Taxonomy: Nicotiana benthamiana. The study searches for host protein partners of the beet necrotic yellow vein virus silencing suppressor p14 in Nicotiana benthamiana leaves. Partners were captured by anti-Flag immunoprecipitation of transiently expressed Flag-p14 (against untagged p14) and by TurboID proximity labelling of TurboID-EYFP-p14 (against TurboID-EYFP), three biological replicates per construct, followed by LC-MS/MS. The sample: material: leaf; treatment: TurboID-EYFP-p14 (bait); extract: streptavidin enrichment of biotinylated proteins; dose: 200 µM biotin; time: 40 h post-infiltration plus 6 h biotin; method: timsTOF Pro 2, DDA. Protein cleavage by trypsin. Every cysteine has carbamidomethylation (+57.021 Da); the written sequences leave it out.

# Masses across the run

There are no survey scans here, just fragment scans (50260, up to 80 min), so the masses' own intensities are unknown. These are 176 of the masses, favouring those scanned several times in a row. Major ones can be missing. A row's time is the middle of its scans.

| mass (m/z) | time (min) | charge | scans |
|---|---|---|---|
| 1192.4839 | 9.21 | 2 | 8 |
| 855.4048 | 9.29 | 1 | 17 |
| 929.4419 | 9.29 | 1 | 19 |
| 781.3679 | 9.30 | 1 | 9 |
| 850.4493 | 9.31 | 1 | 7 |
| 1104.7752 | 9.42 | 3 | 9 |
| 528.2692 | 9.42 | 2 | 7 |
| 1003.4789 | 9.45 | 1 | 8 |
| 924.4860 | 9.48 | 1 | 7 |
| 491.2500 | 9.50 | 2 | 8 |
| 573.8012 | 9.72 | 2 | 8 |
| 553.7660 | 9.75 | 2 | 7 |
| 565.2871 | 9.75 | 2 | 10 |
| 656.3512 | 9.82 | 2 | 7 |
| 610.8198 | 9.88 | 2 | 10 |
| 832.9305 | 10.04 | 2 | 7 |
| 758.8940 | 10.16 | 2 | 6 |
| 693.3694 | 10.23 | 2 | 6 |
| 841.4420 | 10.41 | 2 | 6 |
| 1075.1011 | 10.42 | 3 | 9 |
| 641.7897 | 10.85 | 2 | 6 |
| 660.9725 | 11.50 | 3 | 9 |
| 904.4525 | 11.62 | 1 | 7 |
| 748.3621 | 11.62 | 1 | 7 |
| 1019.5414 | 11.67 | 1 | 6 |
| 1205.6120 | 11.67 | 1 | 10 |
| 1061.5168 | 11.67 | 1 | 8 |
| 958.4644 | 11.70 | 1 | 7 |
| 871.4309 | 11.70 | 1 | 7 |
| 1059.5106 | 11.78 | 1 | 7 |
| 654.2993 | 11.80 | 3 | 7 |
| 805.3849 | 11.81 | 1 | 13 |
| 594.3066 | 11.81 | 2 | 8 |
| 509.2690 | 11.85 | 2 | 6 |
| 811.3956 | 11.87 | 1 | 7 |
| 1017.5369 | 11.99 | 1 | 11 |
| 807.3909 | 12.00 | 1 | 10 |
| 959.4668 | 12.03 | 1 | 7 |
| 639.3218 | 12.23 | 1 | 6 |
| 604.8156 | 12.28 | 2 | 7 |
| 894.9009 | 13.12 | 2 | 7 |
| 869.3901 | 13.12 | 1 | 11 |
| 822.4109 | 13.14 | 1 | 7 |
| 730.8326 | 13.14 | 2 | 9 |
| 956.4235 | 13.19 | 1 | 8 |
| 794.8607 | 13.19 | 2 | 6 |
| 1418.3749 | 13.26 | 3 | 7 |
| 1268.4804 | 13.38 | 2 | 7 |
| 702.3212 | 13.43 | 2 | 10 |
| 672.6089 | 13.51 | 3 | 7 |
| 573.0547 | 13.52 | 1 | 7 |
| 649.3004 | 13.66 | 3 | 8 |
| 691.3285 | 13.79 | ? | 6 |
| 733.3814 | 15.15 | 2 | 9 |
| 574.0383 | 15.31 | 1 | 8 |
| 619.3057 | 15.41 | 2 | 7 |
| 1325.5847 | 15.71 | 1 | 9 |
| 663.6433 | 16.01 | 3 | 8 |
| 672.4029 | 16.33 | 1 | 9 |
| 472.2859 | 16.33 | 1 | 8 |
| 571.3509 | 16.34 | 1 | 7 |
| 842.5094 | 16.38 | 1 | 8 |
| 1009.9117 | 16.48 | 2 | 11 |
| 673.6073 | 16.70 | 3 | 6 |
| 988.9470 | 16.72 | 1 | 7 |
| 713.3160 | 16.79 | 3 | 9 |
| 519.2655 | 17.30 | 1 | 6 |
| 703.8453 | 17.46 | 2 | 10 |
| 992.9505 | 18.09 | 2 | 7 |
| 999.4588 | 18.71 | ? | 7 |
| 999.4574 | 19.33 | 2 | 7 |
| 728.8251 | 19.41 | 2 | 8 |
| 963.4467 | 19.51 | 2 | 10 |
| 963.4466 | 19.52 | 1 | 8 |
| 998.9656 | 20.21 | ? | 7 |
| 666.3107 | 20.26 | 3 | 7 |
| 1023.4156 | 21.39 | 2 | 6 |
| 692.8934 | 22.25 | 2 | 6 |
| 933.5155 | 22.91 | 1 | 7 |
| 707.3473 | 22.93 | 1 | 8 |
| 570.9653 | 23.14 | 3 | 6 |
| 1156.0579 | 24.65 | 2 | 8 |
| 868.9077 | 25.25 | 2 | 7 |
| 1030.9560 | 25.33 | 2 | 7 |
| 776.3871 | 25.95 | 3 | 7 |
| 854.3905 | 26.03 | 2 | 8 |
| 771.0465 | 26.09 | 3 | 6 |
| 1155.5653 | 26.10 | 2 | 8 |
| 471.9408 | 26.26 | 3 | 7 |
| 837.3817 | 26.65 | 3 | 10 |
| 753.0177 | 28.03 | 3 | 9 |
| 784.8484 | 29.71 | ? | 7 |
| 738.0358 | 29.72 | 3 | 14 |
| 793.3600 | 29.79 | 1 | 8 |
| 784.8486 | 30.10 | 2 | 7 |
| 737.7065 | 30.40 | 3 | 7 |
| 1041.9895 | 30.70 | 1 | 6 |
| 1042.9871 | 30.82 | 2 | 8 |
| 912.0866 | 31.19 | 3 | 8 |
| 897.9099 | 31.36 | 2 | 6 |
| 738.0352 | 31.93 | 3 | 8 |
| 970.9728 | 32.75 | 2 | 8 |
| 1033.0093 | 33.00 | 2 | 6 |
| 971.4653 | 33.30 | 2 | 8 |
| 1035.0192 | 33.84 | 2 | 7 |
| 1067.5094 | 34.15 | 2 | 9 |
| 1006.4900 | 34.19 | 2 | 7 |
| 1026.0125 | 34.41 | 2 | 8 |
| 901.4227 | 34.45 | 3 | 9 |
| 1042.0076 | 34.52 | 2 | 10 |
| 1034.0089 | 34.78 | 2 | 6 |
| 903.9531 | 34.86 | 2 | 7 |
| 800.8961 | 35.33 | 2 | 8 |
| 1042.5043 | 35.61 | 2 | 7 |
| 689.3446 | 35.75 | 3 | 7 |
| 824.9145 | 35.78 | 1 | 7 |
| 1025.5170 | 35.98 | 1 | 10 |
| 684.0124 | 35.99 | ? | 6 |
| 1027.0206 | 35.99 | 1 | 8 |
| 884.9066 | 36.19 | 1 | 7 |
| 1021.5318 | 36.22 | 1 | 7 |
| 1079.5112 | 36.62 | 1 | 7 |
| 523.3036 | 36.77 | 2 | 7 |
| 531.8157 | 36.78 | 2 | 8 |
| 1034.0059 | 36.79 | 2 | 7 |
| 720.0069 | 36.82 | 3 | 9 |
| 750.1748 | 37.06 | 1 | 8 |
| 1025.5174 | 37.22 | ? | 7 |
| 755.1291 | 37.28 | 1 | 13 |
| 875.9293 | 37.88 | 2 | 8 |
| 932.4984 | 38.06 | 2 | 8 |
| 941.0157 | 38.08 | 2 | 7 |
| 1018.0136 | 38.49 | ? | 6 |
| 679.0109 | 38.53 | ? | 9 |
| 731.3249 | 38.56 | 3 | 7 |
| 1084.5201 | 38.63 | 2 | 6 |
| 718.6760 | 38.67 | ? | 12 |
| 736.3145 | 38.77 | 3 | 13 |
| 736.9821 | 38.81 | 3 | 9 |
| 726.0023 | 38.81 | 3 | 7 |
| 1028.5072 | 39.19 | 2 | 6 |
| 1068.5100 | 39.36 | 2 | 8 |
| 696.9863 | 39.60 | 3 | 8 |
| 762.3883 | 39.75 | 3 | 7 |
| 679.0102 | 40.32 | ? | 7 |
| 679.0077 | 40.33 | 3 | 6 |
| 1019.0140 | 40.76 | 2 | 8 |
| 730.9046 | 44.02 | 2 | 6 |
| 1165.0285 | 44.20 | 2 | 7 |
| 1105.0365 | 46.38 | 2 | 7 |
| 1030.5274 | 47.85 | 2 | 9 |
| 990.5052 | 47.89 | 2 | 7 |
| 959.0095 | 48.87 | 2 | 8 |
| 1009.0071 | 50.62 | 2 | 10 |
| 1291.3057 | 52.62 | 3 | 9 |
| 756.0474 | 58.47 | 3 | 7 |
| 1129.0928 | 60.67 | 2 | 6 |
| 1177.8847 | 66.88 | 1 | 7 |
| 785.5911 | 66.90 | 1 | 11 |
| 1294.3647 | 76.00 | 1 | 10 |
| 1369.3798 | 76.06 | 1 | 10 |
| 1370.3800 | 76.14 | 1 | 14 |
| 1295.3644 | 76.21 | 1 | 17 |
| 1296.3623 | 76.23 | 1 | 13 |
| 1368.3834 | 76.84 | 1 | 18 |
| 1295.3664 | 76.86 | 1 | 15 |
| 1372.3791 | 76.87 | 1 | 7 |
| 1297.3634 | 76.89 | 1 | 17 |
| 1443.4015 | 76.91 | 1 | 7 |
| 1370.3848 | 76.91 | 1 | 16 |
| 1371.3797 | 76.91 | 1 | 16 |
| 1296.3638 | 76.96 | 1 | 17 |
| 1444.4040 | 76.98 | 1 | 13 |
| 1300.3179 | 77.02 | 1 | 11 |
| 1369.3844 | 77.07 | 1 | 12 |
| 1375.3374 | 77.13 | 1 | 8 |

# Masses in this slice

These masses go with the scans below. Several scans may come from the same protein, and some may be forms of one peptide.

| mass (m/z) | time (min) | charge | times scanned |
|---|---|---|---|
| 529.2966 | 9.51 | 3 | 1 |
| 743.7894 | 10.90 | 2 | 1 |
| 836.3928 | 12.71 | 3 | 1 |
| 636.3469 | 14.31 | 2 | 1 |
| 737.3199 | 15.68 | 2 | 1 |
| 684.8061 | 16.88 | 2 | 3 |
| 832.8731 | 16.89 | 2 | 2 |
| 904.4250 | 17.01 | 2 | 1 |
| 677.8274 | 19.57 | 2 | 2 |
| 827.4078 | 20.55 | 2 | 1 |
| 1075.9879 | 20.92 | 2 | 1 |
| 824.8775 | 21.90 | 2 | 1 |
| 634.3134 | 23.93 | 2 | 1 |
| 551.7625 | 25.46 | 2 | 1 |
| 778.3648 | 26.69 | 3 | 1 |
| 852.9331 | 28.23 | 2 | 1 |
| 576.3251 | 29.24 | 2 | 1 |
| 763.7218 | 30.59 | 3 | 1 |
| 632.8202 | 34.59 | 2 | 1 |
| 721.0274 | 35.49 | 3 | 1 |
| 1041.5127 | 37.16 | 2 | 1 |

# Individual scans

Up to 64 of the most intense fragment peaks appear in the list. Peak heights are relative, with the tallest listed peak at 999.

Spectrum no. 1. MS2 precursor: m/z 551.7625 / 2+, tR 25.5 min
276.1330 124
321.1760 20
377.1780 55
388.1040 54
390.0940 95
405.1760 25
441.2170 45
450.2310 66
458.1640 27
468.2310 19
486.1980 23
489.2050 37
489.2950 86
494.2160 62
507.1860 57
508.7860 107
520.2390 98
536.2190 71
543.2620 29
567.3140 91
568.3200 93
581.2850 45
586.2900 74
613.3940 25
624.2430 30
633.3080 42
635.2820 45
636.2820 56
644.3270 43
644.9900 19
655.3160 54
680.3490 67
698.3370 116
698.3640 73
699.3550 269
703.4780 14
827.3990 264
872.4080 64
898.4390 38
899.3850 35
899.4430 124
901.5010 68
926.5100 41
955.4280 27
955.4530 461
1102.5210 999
Ions assigned: b3 = 276.13, y3 = 321.18, b4 = 405.18, y4-H2O = 450.23, b5 = 536.22, p-NH3++ = 543.26, y5 = 567.31, b6 = 635.28, y6-H2O = 680.35, y6 = 698.36, y7 = 827.40, y8 = 898.44, y9 = 955.45, p = 1102.52
Candidate sequences:
1. FGAEMVFSSK, very strong

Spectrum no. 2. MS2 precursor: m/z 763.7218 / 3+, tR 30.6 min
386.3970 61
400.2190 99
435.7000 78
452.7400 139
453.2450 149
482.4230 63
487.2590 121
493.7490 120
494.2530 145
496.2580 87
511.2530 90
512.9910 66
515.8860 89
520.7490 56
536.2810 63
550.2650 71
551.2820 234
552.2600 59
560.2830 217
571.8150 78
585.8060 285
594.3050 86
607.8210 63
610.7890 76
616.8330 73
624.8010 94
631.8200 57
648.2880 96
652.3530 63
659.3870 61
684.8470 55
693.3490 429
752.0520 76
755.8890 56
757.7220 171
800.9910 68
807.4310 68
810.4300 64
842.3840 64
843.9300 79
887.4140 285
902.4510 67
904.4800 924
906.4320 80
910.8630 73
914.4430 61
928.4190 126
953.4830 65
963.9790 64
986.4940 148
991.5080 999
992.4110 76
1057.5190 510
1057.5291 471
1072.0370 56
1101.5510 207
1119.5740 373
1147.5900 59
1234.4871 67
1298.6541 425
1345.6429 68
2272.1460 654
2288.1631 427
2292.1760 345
Ions assigned: ALQS internal = 400.22, b8-NH3++ = 435.70, y8++ = 452.74, y8++ M+1 = 453.25, y9-H2O++ = 487.26, b9++ = 493.75, y4 = 494.25, y9++ = 496.26, b10-NH3++ = 520.75, y10-H2O++ = 551.28, y10++ = 560.28, b11++ = 585.81, y11-H2O++ = 607.82, y11++ = 616.83, y12++ = 652.35, b13-NH3++ = 684.85, b13++ = 693.35, p-H2O+++ = 757.72, y7 = 807.43, b8 = 887.41, y8 = 904.48, b9 = 986.49, y9 = 991.51, b10 = 1057.52, b20++ = 1072.04, y10-H2O = 1101.55, y10 = 1119.57, b12 = 1298.65
Candidate sequences:
1. KSLNEGEEVALQSPEAIEAFK, strong

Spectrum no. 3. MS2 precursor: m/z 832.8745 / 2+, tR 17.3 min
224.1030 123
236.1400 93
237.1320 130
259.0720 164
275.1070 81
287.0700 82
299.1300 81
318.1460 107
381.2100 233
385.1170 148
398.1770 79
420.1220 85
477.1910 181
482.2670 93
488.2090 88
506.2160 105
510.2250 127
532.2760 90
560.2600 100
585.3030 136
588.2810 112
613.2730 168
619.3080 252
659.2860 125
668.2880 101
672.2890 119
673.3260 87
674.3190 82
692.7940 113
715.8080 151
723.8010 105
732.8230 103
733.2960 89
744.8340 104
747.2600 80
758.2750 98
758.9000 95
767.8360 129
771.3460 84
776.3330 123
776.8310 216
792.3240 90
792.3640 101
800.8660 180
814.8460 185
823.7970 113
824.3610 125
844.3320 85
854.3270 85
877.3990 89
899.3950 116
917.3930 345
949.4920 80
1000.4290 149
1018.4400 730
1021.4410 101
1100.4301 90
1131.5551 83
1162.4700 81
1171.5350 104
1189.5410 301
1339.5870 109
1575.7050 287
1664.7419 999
Ions assigned: y3 = 381.21, y11-H2O++ = 659.29, y11++ = 668.29, y5 = 673.33, y12-H2O++ = 723.80, y12++ = 732.82, y13++ = 776.33, y13++ M+1 = 776.83, p-NH3++ = 824.36, b8 = 877.40, y7-H2O = 899.40, y7 = 917.39, y8-H2O = 1000.43, y8 = 1018.44, y10-NH3 = 1171.54, p = 1664.74
Candidate sequences:
1. ISEM[Oxidation]GITEDEYYAK, very strong

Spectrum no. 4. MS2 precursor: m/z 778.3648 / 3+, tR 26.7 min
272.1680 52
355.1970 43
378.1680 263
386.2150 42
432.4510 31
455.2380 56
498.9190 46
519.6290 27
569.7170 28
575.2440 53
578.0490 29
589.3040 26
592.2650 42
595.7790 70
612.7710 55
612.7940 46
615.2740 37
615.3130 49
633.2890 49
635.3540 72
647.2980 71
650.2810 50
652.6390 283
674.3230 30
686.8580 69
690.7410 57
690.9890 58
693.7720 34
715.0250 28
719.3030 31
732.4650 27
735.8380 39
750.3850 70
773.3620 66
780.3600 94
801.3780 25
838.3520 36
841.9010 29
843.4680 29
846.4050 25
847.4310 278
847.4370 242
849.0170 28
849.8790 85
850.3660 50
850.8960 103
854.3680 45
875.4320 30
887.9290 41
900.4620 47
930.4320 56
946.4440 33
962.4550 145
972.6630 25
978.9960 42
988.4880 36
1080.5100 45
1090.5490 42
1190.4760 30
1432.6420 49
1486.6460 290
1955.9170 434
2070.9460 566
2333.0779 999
Ions assigned: b3 = 378.17, b11-H2O++ = 595.78, b6-H2O = 615.27, b6 = 633.29, y5 = 635.35, y18+++ = 690.99, y6 = 750.39, b7 = 780.36, y14-H2O++ = 841.90, y7 = 847.43, b15++ = 849.88, y14++ = 850.90, y8 = 962.46, b10 = 1080.51, b13 = 1486.65, y17 = 1955.92, y18 = 2070.95, p = 2333.08
Candidate sequences:
1. YVDPSAFGKDQYDPDSPLYR, strong

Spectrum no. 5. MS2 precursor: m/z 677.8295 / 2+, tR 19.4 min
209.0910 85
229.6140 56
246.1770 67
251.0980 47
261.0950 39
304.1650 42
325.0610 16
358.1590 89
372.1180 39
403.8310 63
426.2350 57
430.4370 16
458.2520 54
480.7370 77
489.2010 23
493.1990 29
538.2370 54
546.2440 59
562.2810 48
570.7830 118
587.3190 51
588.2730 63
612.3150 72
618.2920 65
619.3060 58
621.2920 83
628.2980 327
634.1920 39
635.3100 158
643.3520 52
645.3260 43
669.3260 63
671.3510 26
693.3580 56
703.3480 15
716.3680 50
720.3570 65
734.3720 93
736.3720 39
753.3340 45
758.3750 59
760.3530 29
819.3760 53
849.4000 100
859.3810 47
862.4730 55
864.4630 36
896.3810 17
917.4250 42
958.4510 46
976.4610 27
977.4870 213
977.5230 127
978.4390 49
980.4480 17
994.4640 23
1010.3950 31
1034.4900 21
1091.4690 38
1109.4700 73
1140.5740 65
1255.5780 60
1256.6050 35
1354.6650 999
Ions assigned: y2 = 246.18, VEE internal = 358.16, y8-NH3++ = 480.74, VEEM internal = 489.20, b4 = 493.20, b9-H2O++ = 546.24, y9-NH3++ = 562.28, y9++ = 570.78, y5-NH3 = 618.29, b5 = 621.29, y10++ = 628.30, y5 = 635.31, p-NH3++ = 669.33, y6-H2O = 716.37, b6 = 720.36, y6 = 734.37, b7 = 849.40, y7 = 862.47, y8 = 977.49, b8 = 978.44, b9-H2O = 1091.47, b9 = 1109.47, y9 = 1140.57, y10 = 1255.58, p = 1354.67
Candidate sequences:
1. VDYDKVEEMVK, very strong

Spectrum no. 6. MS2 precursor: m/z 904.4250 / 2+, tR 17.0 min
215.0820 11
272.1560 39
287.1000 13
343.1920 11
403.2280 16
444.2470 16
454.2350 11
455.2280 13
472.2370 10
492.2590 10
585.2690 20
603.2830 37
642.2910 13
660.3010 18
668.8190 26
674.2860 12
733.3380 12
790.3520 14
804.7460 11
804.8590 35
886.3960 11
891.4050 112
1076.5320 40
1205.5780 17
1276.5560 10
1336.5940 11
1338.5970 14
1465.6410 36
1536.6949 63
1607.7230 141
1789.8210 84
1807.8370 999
Ions assigned: b3 = 272.16, b4 = 343.19, y3 = 403.23, a5 = 444.25, b5-H2O = 454.24, b5 = 472.24, b6-H2O = 585.27, b6 = 603.28, y11-NH3++ = 660.30, y11++ = 668.82, y12++ = 733.34, y6 = 790.35, y7 = 891.41, y9 = 1076.53, y10 = 1205.58, b12 = 1276.56, y11 = 1336.59, y12 = 1465.64, y13 = 1536.69, y14 = 1607.72, p = 1807.84
Candidate sequences:
1. SIAAEMEGKTEEEVER, very strong

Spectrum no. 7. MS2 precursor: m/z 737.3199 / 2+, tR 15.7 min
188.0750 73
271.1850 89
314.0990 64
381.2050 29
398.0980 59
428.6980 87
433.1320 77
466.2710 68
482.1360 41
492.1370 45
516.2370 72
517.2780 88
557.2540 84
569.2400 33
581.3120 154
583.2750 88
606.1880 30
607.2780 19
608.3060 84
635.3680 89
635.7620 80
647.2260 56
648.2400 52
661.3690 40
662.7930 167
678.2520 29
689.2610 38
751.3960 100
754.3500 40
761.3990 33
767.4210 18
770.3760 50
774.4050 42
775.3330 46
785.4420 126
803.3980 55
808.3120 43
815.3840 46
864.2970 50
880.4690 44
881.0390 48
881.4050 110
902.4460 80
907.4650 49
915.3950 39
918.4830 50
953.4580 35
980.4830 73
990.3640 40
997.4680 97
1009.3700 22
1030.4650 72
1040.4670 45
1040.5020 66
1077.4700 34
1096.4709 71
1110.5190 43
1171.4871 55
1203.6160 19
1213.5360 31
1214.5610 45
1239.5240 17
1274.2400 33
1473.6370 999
Ions assigned: y3 = 466.27, y4 = 581.31, y10++ = 607.28, y11-H2O++ = 662.79, y6 = 751.40, b9-H2O = 990.36, y8 = 997.47, y10 = 1213.54
Candidate sequences:
1. METDDMGLDRYK, strong

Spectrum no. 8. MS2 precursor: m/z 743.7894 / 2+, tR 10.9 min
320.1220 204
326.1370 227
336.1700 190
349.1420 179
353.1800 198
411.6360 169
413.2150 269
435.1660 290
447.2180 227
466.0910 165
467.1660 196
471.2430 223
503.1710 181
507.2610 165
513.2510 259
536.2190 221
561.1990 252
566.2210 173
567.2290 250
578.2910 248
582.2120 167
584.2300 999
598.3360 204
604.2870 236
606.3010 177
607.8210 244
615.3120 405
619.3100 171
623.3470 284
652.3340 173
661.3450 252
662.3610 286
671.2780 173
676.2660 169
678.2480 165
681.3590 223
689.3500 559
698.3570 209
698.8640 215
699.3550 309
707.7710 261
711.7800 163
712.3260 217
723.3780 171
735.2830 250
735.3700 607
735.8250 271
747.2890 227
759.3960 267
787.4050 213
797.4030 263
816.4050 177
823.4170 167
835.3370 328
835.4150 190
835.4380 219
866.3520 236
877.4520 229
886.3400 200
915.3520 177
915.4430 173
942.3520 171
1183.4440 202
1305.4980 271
Ions assigned: y3 = 326.14, b7 = 566.22, y7 = 584.23, p-NH3++ = 735.28, y8 = 747.29, b11-H2O = 942.35, b16 = 1305.50
Candidate sequences:
1. GSYGSGGSSYGSGGGSY, moderate

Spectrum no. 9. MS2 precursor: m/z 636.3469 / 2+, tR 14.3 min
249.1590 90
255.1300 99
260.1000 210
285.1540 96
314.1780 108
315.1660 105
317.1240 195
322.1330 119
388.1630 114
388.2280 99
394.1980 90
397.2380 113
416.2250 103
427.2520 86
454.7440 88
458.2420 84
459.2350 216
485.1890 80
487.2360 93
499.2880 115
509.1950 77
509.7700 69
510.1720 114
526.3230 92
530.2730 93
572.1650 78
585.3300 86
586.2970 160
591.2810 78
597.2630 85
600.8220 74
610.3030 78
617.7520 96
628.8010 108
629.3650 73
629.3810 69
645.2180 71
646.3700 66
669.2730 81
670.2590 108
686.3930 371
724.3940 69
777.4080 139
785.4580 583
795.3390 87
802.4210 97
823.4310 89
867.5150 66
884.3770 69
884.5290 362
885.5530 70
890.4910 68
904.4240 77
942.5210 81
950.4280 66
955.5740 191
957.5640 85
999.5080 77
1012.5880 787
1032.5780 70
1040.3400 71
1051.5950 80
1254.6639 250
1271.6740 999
Ions assigned: VGQ internal = 285.15, b3 = 317.12, b4 = 388.16, a5 = 459.24, b5 = 487.24, b6 = 586.30, y5 = 629.37, y6 = 686.39, y7 = 785.46, y8-NH3 = 867.52, y8 = 884.53, y9 = 955.57, y10 = 1012.59
Candidate sequences:
1. MQGAVVGQQVVR, very strong

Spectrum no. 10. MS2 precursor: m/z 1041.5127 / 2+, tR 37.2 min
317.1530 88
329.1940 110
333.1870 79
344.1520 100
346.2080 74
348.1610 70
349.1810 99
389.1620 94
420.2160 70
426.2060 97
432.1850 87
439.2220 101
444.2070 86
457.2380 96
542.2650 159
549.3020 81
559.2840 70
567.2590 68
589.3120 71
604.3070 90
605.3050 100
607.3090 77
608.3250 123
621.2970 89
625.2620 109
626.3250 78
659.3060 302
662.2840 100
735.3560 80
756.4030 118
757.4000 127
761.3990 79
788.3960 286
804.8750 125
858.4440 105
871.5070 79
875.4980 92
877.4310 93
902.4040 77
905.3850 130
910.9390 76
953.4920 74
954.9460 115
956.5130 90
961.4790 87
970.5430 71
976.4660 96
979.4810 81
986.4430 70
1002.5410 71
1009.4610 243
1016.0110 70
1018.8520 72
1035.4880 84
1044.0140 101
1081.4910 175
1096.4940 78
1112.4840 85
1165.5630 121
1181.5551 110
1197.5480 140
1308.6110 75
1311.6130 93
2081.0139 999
Ions assigned: no assignments
Candidate sequences: unknown

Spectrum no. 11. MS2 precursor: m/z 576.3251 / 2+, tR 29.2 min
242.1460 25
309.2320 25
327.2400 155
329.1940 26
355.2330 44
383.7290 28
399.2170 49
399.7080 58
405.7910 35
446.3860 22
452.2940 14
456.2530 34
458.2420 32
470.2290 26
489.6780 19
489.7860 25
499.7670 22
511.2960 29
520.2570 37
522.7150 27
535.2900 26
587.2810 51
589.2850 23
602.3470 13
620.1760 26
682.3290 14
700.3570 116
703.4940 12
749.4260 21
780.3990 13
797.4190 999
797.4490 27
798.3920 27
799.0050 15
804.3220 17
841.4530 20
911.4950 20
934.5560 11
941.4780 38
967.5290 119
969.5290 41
Ions assigned: b3 = 242.15, a4 = 327.24, y3 = 329.19, b4 = 355.23, y7++ = 399.22, b5 = 452.29, y4 = 458.24, y5 = 587.28, y6 = 700.36, y7-NH3 = 780.40, y7 = 797.42, y9 = 967.53
Candidate sequences:
1. ALGLPLEEPGR, very strong

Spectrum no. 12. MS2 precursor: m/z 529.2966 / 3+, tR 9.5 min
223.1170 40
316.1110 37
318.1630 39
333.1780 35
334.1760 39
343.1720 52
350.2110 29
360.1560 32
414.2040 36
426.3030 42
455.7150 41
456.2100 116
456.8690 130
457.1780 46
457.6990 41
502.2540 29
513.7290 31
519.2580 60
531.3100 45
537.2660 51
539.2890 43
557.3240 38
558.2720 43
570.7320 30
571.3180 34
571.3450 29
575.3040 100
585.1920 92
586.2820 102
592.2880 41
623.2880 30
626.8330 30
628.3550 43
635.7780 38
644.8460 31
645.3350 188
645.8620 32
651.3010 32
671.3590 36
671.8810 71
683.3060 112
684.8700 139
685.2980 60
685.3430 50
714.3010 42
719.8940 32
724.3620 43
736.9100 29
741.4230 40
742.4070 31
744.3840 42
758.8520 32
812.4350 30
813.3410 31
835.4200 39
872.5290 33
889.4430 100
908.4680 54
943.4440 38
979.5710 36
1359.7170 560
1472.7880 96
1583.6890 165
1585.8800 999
Ions assigned: y3 = 333.18, b4 = 426.30, y5-NH3 = 558.27, y5 = 575.30, y12++ = 644.85, y13-H2O++ = 671.36, b13++ = 684.87, y14++ = 736.91, b7 = 741.42, b8 = 812.44, y13 = 1359.72, y14 = 1472.79, p = 1585.88
Candidate sequences:
1. IIAKGEEAKAELDAK, very strong

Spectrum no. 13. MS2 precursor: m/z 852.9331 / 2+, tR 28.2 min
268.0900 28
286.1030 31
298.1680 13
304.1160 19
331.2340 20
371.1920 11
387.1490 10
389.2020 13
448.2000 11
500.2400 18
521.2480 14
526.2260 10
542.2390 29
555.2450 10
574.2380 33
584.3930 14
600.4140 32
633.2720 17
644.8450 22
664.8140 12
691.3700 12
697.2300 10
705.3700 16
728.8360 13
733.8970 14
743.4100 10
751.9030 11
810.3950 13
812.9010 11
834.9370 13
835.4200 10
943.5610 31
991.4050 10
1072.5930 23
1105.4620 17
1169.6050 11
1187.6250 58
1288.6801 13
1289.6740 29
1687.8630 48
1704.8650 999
Ions assigned: b3-H2O = 286.10, b3 = 304.12, y3 = 331.23, b5-H2O = 500.24, y5 = 600.41, b6 = 633.27, y11++ = 644.85, y13++ = 751.90, y8 = 943.56, y9 = 1072.59, b10 = 1105.46, y10-H2O = 1169.61, y10 = 1187.63, y11 = 1288.68, p = 1704.87
Candidate sequences:
1. DSTITDEDIDRIIAK, very strong

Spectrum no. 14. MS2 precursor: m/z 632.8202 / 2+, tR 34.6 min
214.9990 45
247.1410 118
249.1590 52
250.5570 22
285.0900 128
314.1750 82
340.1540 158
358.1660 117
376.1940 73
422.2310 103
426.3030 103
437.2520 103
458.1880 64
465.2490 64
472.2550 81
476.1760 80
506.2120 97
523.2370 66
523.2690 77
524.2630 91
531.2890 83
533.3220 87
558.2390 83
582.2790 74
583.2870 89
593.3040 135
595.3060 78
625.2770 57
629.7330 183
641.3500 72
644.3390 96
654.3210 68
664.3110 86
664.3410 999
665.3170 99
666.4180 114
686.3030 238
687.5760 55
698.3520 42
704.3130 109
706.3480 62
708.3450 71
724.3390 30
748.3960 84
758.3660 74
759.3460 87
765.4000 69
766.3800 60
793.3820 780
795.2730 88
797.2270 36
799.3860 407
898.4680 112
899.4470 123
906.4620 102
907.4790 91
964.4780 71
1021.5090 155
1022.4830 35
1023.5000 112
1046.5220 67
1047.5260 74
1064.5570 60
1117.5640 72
Ions assigned: b3-H2O = 340.15, b3 = 358.17, b5-H2O = 582.28, b5-H2O M+1 = 583.29, y5 = 593.30, y6 = 664.34, b7-H2O = 724.34, y7 = 793.38, y8 = 906.46, y9 = 1021.51, y10-NH3 = 1117.56
Candidate sequences:
1. ELDLEAAFAER picked at isotope +1, very strong

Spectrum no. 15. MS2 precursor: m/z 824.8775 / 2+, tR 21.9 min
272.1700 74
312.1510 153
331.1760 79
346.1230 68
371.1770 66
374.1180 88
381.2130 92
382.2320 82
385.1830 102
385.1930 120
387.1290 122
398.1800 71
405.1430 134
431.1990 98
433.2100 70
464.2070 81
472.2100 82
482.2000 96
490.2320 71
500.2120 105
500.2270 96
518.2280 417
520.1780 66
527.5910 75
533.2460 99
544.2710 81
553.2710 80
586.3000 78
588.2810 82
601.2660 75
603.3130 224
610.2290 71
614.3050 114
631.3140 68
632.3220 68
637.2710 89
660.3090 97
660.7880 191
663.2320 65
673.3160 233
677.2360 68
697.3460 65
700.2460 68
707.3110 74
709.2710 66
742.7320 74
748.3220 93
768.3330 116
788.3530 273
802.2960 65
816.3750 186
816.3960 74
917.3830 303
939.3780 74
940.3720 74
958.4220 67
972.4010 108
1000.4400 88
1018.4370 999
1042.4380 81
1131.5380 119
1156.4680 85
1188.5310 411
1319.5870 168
Relative to scan 3, this peptide measures about 15.99 Da lighter. Shared peaks include scan 3's y3, y5, y7 and y8. Moved by the same mass, divided by the ion's charge: that scan's y13++ to 768.33.
Ions assigned: b3-H2O = 312.15, TED internal = 346.12, EDE internal = 374.12, y3 = 381.21, SEMG internal = 405.14, EMGI internal = 431.20, a5 = 490.23, b5-H2O = 500.21, b5 = 518.23, y4 = 544.27, a6 = 603.31, b6 = 631.31, y5 = 673.32, y13++ = 768.33, y6 = 788.35, p-NH3++ = 816.38, y7 = 917.38, b9-H2O = 958.42, y8-H2O = 1000.44, y8 = 1018.44, y9 = 1131.54, y10 = 1188.53, y11 = 1319.59
Candidate sequences:
1. ISEMGITEDEYYAK, very strong

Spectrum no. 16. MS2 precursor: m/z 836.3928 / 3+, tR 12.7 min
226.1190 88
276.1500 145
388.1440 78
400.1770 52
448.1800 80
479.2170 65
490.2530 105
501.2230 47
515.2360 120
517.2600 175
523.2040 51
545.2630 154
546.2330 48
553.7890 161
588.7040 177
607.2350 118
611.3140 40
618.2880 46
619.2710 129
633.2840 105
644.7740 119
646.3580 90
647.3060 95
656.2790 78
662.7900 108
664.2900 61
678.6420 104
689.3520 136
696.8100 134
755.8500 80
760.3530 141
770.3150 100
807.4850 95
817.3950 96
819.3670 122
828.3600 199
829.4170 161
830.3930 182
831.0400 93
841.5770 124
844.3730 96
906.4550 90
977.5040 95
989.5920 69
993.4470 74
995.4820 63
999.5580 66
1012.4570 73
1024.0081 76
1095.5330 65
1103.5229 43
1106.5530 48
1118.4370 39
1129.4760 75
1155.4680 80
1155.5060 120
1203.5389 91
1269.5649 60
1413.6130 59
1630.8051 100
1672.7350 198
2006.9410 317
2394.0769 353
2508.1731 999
Ions assigned: y2 = 276.15, DGNT internal = 388.14, b4 = 400.18, b5 = 501.22, y5 = 517.26, y10-NH3++ = 545.26, b13++ = 644.77, y13++ = 689.35, y22+++ = 760.35, p-H2O+++ = 830.39, y8 = 906.46, y9 = 977.50, y10 = 1106.55, y15-H2O = 1630.81, y19 = 2006.94, y23 = 2394.08
Candidate sequences:
1. IDGNTGGEDRDASIEAFNKPGSEK, strong

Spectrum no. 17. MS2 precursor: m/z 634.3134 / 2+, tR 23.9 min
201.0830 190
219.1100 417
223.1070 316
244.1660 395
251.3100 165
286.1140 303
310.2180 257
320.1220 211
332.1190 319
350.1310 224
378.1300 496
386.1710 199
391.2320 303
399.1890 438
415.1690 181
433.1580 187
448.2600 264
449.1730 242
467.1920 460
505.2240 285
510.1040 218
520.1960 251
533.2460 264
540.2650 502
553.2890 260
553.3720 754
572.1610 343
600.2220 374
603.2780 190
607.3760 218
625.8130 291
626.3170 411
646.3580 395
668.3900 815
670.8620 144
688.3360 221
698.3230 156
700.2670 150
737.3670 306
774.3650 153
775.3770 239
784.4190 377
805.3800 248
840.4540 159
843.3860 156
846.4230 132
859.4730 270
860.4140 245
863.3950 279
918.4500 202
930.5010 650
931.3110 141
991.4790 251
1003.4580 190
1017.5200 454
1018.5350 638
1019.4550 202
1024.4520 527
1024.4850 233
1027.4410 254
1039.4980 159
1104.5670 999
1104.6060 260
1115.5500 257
Ions assigned: a2 = 223.11, y2 = 244.17, b3-H2O = 320.12, SFD internal = 350.13, FDD internal = 378.13, b4-H2O = 467.19, y5 = 553.37, b5 = 600.22, p-NH3++ = 625.81, p-NH3++ M+1 = 626.32, y6 = 668.39, y8 = 930.50, y9 = 1017.52, b9 = 1024.45, y10 = 1104.57
Candidate sequences:
1. YSSFDDPVIPK, very strong

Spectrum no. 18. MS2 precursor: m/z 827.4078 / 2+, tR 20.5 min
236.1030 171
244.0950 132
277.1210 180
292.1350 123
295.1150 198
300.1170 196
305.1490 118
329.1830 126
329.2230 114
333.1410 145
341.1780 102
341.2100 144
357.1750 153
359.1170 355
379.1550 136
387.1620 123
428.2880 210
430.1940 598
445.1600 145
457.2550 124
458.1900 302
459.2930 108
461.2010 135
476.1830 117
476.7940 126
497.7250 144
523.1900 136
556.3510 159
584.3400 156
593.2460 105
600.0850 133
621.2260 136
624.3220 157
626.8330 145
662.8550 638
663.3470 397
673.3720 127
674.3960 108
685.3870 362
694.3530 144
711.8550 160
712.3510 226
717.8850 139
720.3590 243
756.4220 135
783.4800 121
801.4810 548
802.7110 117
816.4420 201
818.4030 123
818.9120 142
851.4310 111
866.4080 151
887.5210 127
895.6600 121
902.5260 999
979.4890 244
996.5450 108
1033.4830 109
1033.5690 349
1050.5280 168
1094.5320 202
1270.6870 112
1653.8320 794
Ions assigned: y3-NH3 = 329.18, DLQ internal = 357.18, a5 = 430.19, b5 = 458.19, y4 = 459.29, y12++ = 662.86, y13-NH3++ = 711.86, y13-NH3++ M+1 = 712.35, y13++ = 720.36, y7-H2O = 783.48, y7 = 801.48, p-H2O++ = 818.40, p-NH3++ = 818.91, y8 = 902.53, y9 = 1033.57
Candidate sequences:
1. DVDGAYMTKVDLQAK, very strong

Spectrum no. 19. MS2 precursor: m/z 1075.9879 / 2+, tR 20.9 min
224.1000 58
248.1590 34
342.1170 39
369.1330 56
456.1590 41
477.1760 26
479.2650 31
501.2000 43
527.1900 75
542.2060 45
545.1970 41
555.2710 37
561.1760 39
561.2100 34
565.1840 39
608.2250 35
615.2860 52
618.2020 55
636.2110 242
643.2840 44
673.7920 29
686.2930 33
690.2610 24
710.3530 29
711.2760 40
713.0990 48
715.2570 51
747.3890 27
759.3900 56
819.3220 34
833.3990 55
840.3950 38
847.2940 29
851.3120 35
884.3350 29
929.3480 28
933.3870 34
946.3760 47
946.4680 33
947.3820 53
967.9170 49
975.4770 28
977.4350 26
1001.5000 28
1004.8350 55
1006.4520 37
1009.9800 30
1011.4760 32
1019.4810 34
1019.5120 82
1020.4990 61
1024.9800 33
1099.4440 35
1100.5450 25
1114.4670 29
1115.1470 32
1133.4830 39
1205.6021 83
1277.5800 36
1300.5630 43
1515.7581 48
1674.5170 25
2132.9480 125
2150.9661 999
Ions assigned: b5 = 565.18, b6-H2O = 618.20, b6 = 636.21, b7-H2O = 715.26, y8 = 833.40, b8 = 847.29, b9-NH3 = 929.35, b9 = 946.38, b9 M+1 = 947.38, y10-H2O = 1001.50, y10 = 1019.51, y11-H2O = 1100.55, b11-H2O = 1114.47, y12 = 1205.60, b13-H2O = 1300.56, y15 = 1515.76, p = 2150.97
Candidate sequences:
1. MSGECAPNVSVSVSTSHTTIS, strong

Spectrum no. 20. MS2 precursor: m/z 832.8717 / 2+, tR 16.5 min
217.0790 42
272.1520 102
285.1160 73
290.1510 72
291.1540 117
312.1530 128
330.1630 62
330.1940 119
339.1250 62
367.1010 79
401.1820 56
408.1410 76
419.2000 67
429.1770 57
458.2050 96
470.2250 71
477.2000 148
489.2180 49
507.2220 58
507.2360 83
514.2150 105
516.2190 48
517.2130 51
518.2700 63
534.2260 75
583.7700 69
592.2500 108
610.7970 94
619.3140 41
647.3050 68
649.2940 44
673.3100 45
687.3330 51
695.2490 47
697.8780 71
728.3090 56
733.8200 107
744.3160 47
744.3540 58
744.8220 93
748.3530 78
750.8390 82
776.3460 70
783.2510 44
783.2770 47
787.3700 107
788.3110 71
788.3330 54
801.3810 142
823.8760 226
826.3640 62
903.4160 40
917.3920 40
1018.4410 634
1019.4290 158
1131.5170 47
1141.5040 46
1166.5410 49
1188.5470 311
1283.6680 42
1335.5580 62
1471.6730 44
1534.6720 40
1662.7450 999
The same precursor as scan 3. The peaks in common include scan 3's y5, y7 and y8.
Ions assigned: b3-H2O = 312.15, b3 = 330.16, DEY internal = 408.14, b5-CH4SO = 470.23, b4 = 477.20, b5-H2O = 516.22, b5 = 534.23, a6 = 619.31, b6 = 647.31, y5 = 673.31, b7 = 748.35, y6 = 788.33, p-H2O++ = 823.88, y7 = 917.39, y8 = 1018.44, y9 = 1131.52, y10 = 1188.55, y11 = 1335.56
Candidate sequences:
1. ISEM[Oxidation]GITEDEYYAK, very strong

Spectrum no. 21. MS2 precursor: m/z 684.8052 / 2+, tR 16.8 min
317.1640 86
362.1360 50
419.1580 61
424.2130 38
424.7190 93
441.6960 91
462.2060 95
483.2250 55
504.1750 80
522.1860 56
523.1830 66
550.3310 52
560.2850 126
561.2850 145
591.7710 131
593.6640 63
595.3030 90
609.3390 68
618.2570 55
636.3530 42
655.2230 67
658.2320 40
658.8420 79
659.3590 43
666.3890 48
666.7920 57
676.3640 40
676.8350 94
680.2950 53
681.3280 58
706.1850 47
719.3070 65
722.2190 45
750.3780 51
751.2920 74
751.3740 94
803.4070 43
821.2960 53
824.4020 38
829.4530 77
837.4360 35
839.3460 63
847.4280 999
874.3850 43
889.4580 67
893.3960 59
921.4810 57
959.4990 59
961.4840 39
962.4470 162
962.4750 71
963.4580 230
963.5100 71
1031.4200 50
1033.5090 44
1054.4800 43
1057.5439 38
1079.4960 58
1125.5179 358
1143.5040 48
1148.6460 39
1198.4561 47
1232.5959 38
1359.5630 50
Compared with scan 4, the neutral mass is about 964.48 Da lighter. The peaks in common include scan 4's y6, y7 and y8.
Ions assigned: y7++ = 424.21, b4-H2O = 504.18, b4 = 522.19, y6 = 750.38, b7 = 821.30, y7 = 847.43, y8 = 962.45, b9 = 1031.42, y9 = 1125.52
Candidate sequences:
1. DQYDPDSPLYR, very strong

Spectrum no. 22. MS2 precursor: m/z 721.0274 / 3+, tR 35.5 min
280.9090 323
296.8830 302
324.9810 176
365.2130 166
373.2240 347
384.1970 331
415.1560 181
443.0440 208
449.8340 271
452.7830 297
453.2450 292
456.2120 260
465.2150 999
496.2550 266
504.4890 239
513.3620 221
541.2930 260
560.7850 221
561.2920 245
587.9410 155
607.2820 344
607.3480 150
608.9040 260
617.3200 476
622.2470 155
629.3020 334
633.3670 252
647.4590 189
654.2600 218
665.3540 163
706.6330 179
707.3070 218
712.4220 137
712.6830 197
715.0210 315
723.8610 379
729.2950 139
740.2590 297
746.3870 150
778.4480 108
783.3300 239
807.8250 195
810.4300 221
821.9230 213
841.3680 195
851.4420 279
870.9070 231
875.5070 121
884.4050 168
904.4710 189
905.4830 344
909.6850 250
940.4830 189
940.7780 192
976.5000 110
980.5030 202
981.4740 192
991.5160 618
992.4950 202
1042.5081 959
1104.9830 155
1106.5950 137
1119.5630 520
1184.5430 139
Against scan 2, this peptide measures about 128.08 Da lighter. Shared peaks include scan 2's y8, y9, y9++ and y10.
Ions assigned: y3 = 365.21, y9++ = 496.26, y5 = 607.35, p-H2O+++ = 715.02, y15-H2O++ = 821.92, b8-NH3 = 841.37, y8 = 904.47, y9 = 991.52, b10 = 1042.51, y10 = 1119.56
Candidate sequences:
1. SLNEGEEVALQSPEAIEAFK, strong

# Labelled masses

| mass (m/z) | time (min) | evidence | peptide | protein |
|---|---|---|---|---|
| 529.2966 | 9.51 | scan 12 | IIAKGEEAKAELDAK | Chromatin-remodeling complex ATPase chain isoform X1 (A0A1U7YFE6) |
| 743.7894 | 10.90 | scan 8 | GSYGSGGSSYGSGGGSY (uncertain) | KRT1 of Homo sapiens (or a close relative), a contaminant, if the peptide is right |
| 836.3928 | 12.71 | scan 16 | IDGNTGGEDRDASIEAFNKPGSEK | Chromatin-remodeling complex ATPase chain isoform X1 (A0A1U7YFE6) |
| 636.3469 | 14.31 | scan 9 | MQGAVVGQQVVR | Polyadenylate-binding protein RBP47B' (A0A1U7W2U8) |
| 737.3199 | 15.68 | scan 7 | METDDMGLDRYK | Uncharacterized protein LOC104211559 (A0A1U7US84) |
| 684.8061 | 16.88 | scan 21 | DQYDPDSPLYR | Uncharacterized protein LOC104211559 (A0A1U7US84) |
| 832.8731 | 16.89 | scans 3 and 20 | ISEM[Oxidation]GITEDEYYAK | Uncharacterized protein LOC104211559 (A0A1U7US84) |
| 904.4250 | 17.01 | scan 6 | SIAAEMEGKTEEEVER | Chromatin-remodeling complex ATPase chain isoform X1 (A0A1U7YFE6) |
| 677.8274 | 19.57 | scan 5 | VDYDKVEEMVK | Uncharacterized protein LOC104211559 (A0A1U7US84) |
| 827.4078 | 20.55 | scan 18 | DVDGAYMTKVDLQAK | KRT1 of Homo sapiens (or a close relative), a contaminant |
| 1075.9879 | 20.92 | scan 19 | MSGECAPNVSVSVSTSHTTIS | KRT1 of Homo sapiens (or a close relative), a contaminant |
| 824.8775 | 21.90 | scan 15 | ISEMGITEDEYYAK | Uncharacterized protein LOC104211559 (A0A1U7US84) |
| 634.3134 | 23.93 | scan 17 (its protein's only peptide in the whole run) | YSSFDDPVIPK | Uncharacterized protein LOC104226212 (A0A1U7WP32) (rests on one peptide) |
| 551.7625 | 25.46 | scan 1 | FGAEMVFSSK | Chromatin-remodeling complex ATPase chain isoform X1 (A0A1U7YFE6) |
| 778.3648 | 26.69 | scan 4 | YVDPSAFGKDQYDPDSPLYR | Uncharacterized protein LOC104211559 (A0A1U7US84) |
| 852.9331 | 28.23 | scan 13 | DSTITDEDIDRIIAK | Chromatin-remodeling complex ATPase chain isoform X1 (A0A1U7YFE6) |
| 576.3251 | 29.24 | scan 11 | ALGLPLEEPGR | Uncharacterized protein LOC104211559 (A0A1U7US84) |
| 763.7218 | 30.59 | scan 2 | KSLNEGEEVALQSPEAIEAFK | Uncharacterized protein LOC104211559 (A0A1U7US84) |
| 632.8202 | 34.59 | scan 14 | ELDLEAAFAER picked at isotope +1 | Uncharacterized protein LOC104211559 (A0A1U7US84) |
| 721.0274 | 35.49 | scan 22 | SLNEGEEVALQSPEAIEAFK | Uncharacterized protein LOC104211559 (A0A1U7US84) |
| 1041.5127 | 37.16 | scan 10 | not assigned | - |

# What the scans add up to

- Scans 1, 6, 12, 13 and 16: 5 peptides of Chromatin-remodeling complex ATPase chain isoform X1 (LOC104248296, A0A1U7YFE6, Nicotiana sylvestris). These scans cover residues 533-556, 658-693 and 863-878 of its 1047 residues.
- Scans 2, 3, 4, 5, 7, 11, 14, 15, 20, 21 and 22: 9 peptides of Uncharacterized protein LOC104211559 (LOC104211559, A0A1U7US84, Nicotiana sylvestris). These scans cover residues 103-123, 134-147, 203-225, 473-483 and 538-568 of its 682 residues.
- Scans 18 and 19: 2 peptides of Keratin, type II cytoskeletal 1 (KRT1, P04264, Homo sapiens), a common contaminant. These scans cover residues 290-304 and 493-513 of its 644 residues. Scan 8 may belong here too.